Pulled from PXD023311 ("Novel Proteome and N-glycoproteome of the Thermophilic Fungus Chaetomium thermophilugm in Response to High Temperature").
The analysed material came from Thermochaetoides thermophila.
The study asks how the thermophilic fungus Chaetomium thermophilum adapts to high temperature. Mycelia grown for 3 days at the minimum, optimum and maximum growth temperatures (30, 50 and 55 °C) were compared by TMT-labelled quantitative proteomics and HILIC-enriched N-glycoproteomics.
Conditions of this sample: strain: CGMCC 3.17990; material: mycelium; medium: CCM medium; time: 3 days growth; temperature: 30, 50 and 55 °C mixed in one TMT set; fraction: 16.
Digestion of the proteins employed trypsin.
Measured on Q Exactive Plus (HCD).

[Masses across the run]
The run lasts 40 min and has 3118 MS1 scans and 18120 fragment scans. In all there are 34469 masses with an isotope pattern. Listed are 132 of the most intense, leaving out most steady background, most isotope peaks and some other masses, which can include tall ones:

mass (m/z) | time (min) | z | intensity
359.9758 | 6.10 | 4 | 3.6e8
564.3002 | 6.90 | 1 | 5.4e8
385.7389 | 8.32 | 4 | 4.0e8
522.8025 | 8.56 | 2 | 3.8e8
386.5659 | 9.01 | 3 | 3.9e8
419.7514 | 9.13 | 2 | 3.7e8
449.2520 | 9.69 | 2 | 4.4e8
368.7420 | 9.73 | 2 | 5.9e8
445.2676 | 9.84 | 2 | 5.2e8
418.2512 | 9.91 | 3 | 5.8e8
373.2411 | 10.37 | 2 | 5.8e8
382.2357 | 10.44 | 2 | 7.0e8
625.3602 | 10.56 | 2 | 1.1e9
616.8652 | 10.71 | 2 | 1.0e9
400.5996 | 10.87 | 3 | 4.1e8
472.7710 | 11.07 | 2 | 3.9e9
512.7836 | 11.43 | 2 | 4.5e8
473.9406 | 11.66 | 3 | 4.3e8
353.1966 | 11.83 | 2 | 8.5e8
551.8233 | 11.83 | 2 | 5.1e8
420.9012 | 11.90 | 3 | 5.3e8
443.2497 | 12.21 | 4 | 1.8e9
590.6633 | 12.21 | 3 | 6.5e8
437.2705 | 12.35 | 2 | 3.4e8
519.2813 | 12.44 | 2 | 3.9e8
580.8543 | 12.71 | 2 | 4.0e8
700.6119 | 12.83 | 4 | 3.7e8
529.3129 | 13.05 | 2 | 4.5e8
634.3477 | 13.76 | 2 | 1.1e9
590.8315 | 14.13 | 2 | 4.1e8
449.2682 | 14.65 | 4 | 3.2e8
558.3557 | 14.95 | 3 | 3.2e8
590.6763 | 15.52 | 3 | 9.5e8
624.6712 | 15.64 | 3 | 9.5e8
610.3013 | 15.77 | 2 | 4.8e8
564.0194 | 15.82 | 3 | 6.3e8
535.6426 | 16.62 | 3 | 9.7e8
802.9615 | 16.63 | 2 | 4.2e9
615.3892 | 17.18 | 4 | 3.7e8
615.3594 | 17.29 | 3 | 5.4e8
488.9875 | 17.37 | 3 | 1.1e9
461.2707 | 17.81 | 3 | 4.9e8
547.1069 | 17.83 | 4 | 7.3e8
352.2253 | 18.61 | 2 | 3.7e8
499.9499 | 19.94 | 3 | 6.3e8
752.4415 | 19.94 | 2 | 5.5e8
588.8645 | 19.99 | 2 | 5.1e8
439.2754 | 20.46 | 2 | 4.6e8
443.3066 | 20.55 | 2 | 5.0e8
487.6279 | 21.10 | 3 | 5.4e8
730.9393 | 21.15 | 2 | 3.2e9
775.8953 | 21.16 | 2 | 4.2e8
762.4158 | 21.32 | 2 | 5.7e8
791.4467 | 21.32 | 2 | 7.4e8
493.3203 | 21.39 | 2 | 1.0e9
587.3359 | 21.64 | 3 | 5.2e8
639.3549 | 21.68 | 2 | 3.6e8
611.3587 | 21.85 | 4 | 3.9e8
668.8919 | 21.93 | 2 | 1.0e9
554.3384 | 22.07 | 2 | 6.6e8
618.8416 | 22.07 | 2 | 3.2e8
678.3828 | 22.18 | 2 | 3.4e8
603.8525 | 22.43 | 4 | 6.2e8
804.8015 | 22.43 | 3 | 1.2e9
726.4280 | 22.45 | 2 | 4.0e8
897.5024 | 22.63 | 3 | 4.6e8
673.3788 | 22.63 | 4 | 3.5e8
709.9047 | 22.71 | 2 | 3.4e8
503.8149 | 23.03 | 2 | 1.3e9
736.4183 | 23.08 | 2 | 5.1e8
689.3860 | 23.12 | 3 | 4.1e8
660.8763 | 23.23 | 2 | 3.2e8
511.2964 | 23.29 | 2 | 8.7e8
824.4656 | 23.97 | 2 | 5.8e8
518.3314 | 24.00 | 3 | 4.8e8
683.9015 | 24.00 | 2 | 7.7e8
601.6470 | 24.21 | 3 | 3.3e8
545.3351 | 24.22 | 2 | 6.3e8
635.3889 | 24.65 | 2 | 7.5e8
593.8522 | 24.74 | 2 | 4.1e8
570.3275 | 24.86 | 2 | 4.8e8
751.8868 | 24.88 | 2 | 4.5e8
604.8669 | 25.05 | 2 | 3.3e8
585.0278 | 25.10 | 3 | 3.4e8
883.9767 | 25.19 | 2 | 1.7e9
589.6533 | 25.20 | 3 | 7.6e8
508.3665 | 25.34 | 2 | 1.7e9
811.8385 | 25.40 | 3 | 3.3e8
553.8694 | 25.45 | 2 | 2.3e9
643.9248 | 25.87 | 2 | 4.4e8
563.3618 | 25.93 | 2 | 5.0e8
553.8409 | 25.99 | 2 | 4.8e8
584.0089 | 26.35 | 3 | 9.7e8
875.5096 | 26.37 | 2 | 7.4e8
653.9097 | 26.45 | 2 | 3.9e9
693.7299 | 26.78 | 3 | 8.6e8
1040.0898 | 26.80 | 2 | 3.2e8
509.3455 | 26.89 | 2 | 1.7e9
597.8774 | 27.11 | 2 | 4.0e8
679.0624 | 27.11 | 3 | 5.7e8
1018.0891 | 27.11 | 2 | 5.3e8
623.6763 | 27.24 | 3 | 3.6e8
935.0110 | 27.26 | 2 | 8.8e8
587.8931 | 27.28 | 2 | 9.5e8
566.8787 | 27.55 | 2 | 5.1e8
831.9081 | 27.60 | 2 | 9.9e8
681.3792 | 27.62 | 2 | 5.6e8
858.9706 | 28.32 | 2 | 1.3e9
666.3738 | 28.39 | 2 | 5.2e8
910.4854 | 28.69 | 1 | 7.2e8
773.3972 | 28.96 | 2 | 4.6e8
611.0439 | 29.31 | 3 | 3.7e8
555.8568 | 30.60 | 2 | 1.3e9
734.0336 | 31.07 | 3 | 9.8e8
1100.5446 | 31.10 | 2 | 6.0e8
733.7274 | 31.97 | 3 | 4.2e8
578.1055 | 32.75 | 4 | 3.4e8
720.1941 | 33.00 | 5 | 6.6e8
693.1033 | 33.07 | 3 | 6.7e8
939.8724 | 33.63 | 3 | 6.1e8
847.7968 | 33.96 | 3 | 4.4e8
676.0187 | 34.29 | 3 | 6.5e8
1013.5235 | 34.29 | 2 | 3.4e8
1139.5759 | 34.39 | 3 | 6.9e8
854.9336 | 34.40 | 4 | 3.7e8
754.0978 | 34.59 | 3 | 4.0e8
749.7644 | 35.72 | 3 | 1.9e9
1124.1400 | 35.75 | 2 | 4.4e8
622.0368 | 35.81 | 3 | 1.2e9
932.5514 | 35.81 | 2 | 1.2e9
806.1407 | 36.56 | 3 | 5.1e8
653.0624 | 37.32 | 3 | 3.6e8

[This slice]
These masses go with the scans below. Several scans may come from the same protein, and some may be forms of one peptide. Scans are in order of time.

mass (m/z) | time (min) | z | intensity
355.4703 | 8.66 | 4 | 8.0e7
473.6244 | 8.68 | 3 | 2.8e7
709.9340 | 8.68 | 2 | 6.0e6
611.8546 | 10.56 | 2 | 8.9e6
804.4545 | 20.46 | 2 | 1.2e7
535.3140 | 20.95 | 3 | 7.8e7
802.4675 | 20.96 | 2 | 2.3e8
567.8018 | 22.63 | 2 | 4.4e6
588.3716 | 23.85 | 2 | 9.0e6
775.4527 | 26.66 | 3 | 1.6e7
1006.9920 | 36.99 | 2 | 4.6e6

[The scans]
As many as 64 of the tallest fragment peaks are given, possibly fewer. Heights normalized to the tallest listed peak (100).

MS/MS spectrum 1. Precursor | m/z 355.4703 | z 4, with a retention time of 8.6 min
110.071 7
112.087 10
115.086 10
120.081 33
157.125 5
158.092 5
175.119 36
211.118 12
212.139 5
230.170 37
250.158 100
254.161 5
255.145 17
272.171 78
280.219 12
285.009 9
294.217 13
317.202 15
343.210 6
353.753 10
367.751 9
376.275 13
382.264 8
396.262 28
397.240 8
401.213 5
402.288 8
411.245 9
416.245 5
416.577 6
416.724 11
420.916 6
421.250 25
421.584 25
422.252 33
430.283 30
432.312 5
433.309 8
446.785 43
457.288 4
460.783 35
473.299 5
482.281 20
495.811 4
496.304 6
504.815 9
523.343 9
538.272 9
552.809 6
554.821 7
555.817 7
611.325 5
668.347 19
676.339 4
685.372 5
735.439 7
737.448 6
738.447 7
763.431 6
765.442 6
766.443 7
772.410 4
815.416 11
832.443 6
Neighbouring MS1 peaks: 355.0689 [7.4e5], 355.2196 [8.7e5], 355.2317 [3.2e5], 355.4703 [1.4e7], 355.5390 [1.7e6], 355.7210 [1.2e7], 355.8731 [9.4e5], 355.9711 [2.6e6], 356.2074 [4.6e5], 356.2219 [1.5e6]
Peak labels:
y1 175.119
y2 272.171
y4++ 250.158
y6 685.372
y7 832.443
y7++ 416.724
b1++ 294.217
b2++ 367.751
b3++ 396.262
b4++ 460.783
b5++ 496.304
y1-NH3 158.092
y2-H2O 254.161
y2-NH3 255.145
y3-NH3 411.245
y4-NH3 482.281
y5-NH3 611.325
y6-NH3 668.347
y7-NH3 815.416
R-NH3 immonium 112.087
F immonium 120.081
cleaved tag 230.170
Best candidate: [TMT6plex]-K[TMT6plex]FGEARPR
Conf.: high
Alternative assignments: none
Source protein: Putative GTP binding protein (CTHT_0061230, G0SF92, Chaetomium thermophilum)

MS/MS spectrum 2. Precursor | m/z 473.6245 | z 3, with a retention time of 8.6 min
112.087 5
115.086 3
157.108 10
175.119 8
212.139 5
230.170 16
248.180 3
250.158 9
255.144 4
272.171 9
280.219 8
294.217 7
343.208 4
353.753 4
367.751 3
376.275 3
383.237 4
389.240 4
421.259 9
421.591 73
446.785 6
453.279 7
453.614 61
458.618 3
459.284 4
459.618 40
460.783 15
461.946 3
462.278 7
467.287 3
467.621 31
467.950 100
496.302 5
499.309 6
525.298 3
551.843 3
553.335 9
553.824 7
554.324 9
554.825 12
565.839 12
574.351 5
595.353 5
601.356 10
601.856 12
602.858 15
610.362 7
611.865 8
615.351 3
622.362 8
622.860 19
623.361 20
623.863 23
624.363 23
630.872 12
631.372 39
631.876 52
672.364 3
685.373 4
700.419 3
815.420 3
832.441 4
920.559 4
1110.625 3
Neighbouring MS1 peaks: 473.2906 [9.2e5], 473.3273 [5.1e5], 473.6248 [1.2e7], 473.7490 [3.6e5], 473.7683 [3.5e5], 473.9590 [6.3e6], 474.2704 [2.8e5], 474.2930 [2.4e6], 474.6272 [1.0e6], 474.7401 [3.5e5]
Same neutral mass as scan 1, in a different charge state and at about the same time. Recurring here: that scan's b2++, b4++, b5++, y1, y2, y4++, y6 and y7.
Peak labels:
y1 175.119
y2 272.171
y4 499.309
y4++ 250.158
y6 685.373
y7 832.441
b1++ 294.217
b2++ 367.751
b4 920.559
b4++ 460.783
b5++ 496.302
b6++ 574.351
y1-H2O 157.108
y2-NH3 255.144
y7-NH3 815.420
b6-NH3++ 565.839
precursor-H2O+++ 467.621
precursor-NH3+++ 467.950
R-NH3 immonium 112.087
cleaved tag 230.170
Best candidate: [TMT6plex]-K[TMT6plex]FGEARPR
Conf.: high
Alternative assignments: none
Source protein: Putative GTP binding protein (CTHT_0061230, G0SF92, Chaetomium thermophilum)

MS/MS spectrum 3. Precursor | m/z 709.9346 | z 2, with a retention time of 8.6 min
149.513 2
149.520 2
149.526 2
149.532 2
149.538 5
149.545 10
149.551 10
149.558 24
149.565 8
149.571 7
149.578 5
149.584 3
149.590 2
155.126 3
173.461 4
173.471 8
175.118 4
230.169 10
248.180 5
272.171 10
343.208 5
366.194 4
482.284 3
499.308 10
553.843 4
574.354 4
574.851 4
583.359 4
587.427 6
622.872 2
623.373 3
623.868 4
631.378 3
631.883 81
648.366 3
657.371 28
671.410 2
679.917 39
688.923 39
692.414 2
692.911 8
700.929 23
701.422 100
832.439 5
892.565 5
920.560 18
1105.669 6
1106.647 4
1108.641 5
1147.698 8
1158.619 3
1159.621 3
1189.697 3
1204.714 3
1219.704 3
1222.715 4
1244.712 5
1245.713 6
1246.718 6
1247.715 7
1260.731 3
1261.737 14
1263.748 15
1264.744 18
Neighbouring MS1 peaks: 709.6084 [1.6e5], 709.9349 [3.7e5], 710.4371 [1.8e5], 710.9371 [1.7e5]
The same neutral mass as scan 1, at another charge and at about the same time. The peaks in common include scan 1's y1, y2 and y7.
Peak labels:
y1 175.118
y2 272.171
y4 499.308
y7 832.439
b1 587.427
b4 920.560
b6 1147.698
b6++ 574.354
b7++ 622.872
y4-NH3 482.284
a4 892.565
precursor-H2O++ 700.929
precursor-NH3++ 701.422
cleaved tag 230.169
b6++ iso1 574.851
b7++ iso1 623.373
Best candidate: [TMT6plex]-K[TMT6plex]FGEARPR
Conf.: fairly high
Alternative assignments: none
Source protein: Putative GTP binding protein (CTHT_0061230, G0SF92, Chaetomium thermophilum)

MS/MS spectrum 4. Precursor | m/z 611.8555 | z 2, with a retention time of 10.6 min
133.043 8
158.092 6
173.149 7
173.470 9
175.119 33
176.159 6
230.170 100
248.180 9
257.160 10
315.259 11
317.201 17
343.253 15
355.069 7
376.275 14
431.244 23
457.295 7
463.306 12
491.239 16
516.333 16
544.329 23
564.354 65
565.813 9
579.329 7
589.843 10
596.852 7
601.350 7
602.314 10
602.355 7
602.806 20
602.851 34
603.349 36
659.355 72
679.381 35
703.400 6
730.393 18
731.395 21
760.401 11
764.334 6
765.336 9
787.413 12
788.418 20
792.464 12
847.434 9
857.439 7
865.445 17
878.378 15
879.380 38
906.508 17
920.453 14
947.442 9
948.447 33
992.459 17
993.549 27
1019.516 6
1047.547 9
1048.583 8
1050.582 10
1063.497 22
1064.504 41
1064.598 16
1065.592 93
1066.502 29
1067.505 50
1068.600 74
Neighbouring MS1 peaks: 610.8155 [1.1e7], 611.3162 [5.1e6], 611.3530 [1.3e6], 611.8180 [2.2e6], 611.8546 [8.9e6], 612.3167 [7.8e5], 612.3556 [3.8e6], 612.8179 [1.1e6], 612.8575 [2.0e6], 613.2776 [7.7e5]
Peak labels:
y1 376.275
y2 463.306
y3 564.354
y4 679.381
y5 792.464
y6 906.508
b1 317.201
b2 431.244
b3 544.329
b4 659.355
b5 760.401
b6 847.434
a3 516.333
precursor-H2O++ 602.851
cleaved tag 230.170
precursor-H2O++ iso1 603.349
Best candidate: [TMT6plex]-SNIDTSK[TMT6plex]
Conf.: high
Alternative assignments: none
Source protein: Maltose/maltodextrin-binding periplasmic protein (malE, P0AEX9, Escherichia coli)

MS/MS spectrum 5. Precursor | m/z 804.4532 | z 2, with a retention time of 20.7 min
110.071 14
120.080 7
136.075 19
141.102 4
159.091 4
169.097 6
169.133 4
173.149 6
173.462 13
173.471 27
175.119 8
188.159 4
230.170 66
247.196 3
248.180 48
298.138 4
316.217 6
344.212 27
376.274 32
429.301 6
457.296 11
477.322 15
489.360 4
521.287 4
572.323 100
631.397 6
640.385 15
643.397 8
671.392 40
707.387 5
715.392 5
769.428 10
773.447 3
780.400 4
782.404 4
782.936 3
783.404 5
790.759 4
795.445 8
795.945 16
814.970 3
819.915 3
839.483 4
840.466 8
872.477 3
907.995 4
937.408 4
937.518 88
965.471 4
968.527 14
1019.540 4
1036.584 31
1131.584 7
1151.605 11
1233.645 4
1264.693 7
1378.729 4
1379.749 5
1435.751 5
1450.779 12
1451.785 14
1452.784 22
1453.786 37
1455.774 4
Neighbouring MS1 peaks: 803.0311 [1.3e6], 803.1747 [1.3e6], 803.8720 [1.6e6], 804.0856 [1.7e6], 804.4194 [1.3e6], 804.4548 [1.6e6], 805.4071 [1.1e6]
Peak labels:
y1 376.274
y2 477.322
y3 640.385
y4 769.428
y5 840.466
y6 937.518
y7 1036.584
y8 1151.605
y9 1264.693
b1 344.212
b2 457.296
b3 572.323
b4 671.392
b6 839.483
b7 968.527
b8 1131.584
a1 316.217
a2 429.301
a4 643.397
precursor-H2O++ 795.445
precursor-NH3++ 795.945
internal-PA-CO 141.102
internal-PA 169.097
internal-PAE 298.138
Y immonium 136.075
cleaved tag 230.170
Best candidate: [TMT6plex]-NLDVPAEYTK[TMT6plex]
Conf.: high
Alternative assignments: none
Source protein: Elongation factor 1 alpha-like protein (CTHT_0044210, G0S917, Chaetomium thermophilum)

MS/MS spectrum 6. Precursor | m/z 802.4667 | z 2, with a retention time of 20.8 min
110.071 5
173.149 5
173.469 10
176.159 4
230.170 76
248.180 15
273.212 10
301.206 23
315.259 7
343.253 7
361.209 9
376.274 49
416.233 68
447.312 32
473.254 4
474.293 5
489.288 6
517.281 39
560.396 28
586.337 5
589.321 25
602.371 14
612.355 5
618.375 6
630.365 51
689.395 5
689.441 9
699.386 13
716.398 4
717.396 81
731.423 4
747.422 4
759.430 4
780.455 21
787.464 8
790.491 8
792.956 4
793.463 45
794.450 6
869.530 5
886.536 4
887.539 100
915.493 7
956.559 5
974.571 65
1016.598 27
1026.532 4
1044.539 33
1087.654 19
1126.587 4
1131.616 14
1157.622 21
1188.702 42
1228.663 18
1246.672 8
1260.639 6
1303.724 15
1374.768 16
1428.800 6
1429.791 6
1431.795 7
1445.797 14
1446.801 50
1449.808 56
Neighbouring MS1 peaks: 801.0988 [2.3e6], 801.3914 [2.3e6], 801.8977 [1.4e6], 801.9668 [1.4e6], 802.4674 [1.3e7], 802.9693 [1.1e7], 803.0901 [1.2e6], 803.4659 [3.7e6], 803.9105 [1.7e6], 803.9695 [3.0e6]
Peak labels:
y1 376.274
y2 447.312
y3 560.396
y4 689.441
y5 790.491
y6 887.539
y7 974.571
y8 1087.654
y9 1188.702
y10 1303.724
b1 301.206
b2 416.233
b3 517.281
b4 630.365
b5 717.396
b7 915.493
b8 1044.539
b9 1157.622
b10 1228.663
y6-H2O 869.530
y7-H2O 956.559
y9-NH3++ 586.337
b4-H2O 612.355
b5-H2O 699.386
b8-H2O 1026.532
a1 273.212
a3 489.288
a4 602.371
precursor-H2O++ 793.463
cleaved tag 230.170
Best candidate: [TMT6plex]-ADTLSPTELAK[TMT6plex]
Conf.: high
Alternative assignments: none
Source protein: Putative GTP binding protein (CTHT_0061230, G0SF92, Chaetomium thermophilum)

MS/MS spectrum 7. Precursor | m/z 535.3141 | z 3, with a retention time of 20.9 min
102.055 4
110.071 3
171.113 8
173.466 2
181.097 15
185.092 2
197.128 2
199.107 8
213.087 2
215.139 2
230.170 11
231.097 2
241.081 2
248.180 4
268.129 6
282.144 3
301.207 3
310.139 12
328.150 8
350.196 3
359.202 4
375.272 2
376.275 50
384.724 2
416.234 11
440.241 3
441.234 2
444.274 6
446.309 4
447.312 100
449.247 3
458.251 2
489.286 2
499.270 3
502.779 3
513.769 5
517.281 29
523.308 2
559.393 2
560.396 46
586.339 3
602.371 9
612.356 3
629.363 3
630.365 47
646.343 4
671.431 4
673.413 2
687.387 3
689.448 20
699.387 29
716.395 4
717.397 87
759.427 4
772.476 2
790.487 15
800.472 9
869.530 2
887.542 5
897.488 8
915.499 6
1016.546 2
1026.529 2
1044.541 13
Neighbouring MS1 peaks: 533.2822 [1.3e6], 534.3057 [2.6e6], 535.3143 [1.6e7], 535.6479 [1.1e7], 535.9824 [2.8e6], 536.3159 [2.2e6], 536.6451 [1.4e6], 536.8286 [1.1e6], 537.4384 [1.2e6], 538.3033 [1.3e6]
The same neutral mass as scan 6, in a different charge state and at about the same time. Recurring here: scan 6's b5, b7, b8, y1, y2, y3, y5 and y6.
Peak labels:
y1 376.275
y2 447.312
y3 560.396
y5 790.487
y6 887.542
y6++ 444.274
b1 301.207
b2 416.234
b3 517.281
b4 630.365
b5 717.397
b7 915.499
b8 1044.541
y4-H2O 671.431
y5-H2O 772.476
y6-H2O 869.530
y9-NH3++ 586.339
b3-H2O 499.270
b4-H2O 612.356
b5-H2O 699.387
b7-H2O 897.488
b8-H2O 1026.529
a3 489.286
a4 602.371
a8 1016.546
internal-PT-CO 171.113
internal-PT-H2O 181.097
internal-SP 185.092
internal-TL-H2O 197.128
internal-PT 199.107
internal-TE-H2O 213.087
internal-TL 215.139
internal-TE 231.097
internal-PTE-H2O 310.139
internal-PTE 328.150
internal-PTEL 441.234
E immonium 102.055
cleaved tag 230.170
Best candidate: [TMT6plex]-ADTLSPTELAK[TMT6plex]
Conf.: high
Alternative assignments: none
Source protein: Putative GTP binding protein (CTHT_0061230, G0SF92, Chaetomium thermophilum)

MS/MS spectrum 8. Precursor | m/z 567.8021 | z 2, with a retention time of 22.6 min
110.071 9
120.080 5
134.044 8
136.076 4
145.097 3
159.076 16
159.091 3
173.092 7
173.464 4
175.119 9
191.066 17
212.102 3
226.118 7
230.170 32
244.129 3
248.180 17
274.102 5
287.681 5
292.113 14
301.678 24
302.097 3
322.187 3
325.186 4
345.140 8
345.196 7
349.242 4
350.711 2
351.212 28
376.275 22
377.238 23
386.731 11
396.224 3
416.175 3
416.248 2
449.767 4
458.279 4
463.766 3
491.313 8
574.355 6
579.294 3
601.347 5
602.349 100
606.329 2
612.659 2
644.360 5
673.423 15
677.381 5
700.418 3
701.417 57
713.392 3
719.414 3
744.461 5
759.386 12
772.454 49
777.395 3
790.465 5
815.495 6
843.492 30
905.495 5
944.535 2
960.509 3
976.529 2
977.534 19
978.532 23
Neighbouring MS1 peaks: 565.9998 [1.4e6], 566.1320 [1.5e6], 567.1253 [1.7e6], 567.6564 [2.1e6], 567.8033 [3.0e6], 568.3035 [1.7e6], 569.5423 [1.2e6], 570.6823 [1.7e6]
Peak labels:
y1 134.044
y2 191.066
y3 292.113
b1 377.238
b3 602.349
b4 701.417
b5 772.454
b6 843.492
b7 944.535
y3-H2O 274.102
y4-H2O 345.140
y5-H2O 416.175
a1 349.242
a3 574.355
a4 673.423
a5 744.461
a6 815.495
internal-AT-CO 145.097
internal-TG 159.076
internal-AT 173.092
internal-PQ 226.118
internal-AAT 244.129
internal-PQV 325.186
internal-PQVA 396.224
F immonium 120.080
cleaved tag 230.170
Best candidate: [TMT6plex]-FPQVAATGD
Conf.: high
Alternative assignments: none
Source protein: Maltose/maltodextrin-binding periplasmic protein (malE, P0AEX9, Escherichia coli)

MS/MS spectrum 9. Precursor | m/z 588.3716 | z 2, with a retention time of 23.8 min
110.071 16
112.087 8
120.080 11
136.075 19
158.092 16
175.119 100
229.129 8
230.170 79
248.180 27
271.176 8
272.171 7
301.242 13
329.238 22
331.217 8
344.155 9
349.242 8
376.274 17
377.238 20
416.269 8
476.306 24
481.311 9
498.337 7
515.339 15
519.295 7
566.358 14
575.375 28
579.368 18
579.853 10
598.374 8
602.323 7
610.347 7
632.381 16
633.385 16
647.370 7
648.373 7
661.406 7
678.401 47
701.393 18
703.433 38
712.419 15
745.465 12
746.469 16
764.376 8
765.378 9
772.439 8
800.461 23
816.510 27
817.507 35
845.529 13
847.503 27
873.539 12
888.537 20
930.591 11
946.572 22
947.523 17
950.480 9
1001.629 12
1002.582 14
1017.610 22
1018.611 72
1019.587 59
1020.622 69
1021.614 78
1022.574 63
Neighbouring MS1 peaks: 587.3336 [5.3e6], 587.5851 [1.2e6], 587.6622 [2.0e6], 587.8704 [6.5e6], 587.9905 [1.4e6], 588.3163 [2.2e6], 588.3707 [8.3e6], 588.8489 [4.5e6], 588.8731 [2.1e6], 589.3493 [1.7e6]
Peak labels:
y1 175.119
y4 498.337
y5 661.406
y7 847.503
b1 329.238
b2 416.269
b3 515.339
b4 678.401
b6 888.537
b7 1001.629
y1-NH3 158.092
y2-NH3 271.176
y4-NH3 481.311
a1 301.242
precursor-H2O++ 579.368
precursor-NH3++ 579.853
R-NH3 immonium 112.087
Y immonium 136.075
cleaved tag 230.170
Best candidate: [TMT6plex]-VSVYPIIR
Conf.: high
Alternative assignments: none
Source protein: Protein HGH1 homolog (CTHT_0033160, G0S5J3, Chaetomium thermophilum)

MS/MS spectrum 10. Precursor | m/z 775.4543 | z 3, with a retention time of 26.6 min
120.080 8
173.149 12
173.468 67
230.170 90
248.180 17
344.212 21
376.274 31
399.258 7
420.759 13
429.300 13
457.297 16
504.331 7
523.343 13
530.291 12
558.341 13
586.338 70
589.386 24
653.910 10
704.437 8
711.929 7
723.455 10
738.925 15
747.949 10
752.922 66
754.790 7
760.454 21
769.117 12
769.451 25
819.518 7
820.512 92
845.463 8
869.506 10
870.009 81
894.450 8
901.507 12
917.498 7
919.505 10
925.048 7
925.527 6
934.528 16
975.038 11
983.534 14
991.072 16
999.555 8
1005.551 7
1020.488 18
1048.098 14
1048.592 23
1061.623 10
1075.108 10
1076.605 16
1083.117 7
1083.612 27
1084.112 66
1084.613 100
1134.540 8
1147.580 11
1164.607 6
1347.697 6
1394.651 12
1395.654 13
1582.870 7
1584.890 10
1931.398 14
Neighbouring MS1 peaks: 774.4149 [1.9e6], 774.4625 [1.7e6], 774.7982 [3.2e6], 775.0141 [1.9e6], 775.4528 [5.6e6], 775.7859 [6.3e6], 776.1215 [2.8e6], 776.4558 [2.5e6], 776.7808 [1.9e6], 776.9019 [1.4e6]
Peak labels:
y1 376.274
y2 523.343
y4 723.455
y5 820.512
y6++ 589.386
y7++ 653.910
y8++ 704.437
y9++ 747.949
y11++ 870.009
y12++ 934.528
y13++ 991.072
b1 344.212
b2 457.297
b3 586.338
b6 917.498
b8 1147.580
b9++ 752.922
b12++ 901.507
b13++ 975.038
y12-H2O++ 925.527
a2 429.300
a3 558.341
precursor-H2O+++ 769.451
internal-PFSTEK[TMT6plex] 919.505
F immonium 120.080
cleaved tag 230.170
Best candidate: [TMT6plex]-NLEPFSTEK[TMT6plex]PSIFK[TMT6plex]
Conf.: high
Alternative assignments: none
Source protein: Protein HGH1 homolog (CTHT_0033160, G0S5J3, Chaetomium thermophilum)

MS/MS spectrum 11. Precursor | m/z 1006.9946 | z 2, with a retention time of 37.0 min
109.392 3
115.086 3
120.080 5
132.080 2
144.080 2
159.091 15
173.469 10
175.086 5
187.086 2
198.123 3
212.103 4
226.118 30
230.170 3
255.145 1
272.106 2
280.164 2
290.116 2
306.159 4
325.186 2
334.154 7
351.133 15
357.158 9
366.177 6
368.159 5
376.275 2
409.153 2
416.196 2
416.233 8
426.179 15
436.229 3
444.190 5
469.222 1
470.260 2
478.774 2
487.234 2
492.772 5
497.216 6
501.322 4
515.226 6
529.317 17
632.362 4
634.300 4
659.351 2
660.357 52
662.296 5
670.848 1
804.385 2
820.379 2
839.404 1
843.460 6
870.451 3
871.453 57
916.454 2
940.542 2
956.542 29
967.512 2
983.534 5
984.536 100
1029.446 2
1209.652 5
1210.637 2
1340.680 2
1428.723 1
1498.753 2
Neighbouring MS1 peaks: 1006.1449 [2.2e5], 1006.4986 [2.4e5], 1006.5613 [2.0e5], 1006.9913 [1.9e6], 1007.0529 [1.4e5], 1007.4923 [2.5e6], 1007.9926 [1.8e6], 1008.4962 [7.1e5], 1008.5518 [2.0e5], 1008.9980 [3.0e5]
Peak labels:
y2 368.159
y3 515.226
y8 1029.446
b2 416.233
b3 529.317
b4 660.357
b6 871.453
b7 984.536
b9 1209.652
b10 1340.680
b12 1498.753
y3-H2O 497.216
b7-NH3 967.512
a3 501.322
a4 632.362
a6 843.460
a7 956.542
internal-PQ-CO 198.123
internal-PN 212.103
internal-PQ 226.118
internal-MSA-H2O 272.106
internal-MSA 290.116
internal-FW-CO 306.159
internal-PNI 325.186
internal-FW 334.154
internal-PQM 357.158
internal-PQMS 444.190
internal-PQMSAF 662.296
F immonium 120.080
W immonium 159.091
cleaved tag 230.170
Best candidate: [TMT6plex]-GEIMPNIPQMSAFWY
Conf.: high
Alternative assignments: none
Source protein: Maltose/maltodextrin-binding periplasmic protein (malE, P0AEX9, Escherichia coli)

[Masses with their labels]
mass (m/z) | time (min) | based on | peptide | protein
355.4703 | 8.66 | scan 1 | [TMT6plex]-K[TMT6plex]FGEARPR | Putative GTP binding protein (G0SF92)
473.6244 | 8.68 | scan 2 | [TMT6plex]-K[TMT6plex]FGEARPR | Putative GTP binding protein (G0SF92)
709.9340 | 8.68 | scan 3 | [TMT6plex]-K[TMT6plex]FGEARPR | Putative GTP binding protein (G0SF92)
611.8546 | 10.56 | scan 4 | [TMT6plex]-SNIDTSK[TMT6plex] | malE
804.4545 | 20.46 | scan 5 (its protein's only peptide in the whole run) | [TMT6plex]-NLDVPAEYTK[TMT6plex] | Elongation factor 1 alpha-like protein (G0S917) (rests on one peptide)
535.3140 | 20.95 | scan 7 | [TMT6plex]-ADTLSPTELAK[TMT6plex] | Putative GTP binding protein (G0SF92)
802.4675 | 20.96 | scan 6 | [TMT6plex]-ADTLSPTELAK[TMT6plex] | Putative GTP binding protein (G0SF92)
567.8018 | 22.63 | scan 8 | [TMT6plex]-FPQVAATGD | malE
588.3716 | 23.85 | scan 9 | [TMT6plex]-VSVYPIIR | Protein HGH1 homolog (G0S5J3)
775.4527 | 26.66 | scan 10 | [TMT6plex]-NLEPFSTEK[TMT6plex]PSIFK[TMT6plex] | Protein HGH1 homolog (G0S5J3)
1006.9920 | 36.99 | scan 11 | [TMT6plex]-GEIMPNIPQMSAFWY | malE

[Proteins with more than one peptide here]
- Scans 1, 2, 3, 6 and 7: 2 peptides of Putative GTP binding protein (CTHT_0061230, G0SF92, Chaetomium thermophilum). These scans cover residues 179-189 and 303-310 of its 385 residues.
- Scans 4, 8 and 11: 3 peptides of Maltose/maltodextrin-binding periplasmic protein (malE, P0AEX9, Escherichia coli). These scans cover residues 73-81, 259-265 and 353-367 of its 396 residues.
- Scans 9 and 10: 2 peptides of Protein HGH1 homolog (CTHT_0033160, G0S5J3, Chaetomium thermophilum). These scans cover residues 26-39 and 302-309 of its 351 residues.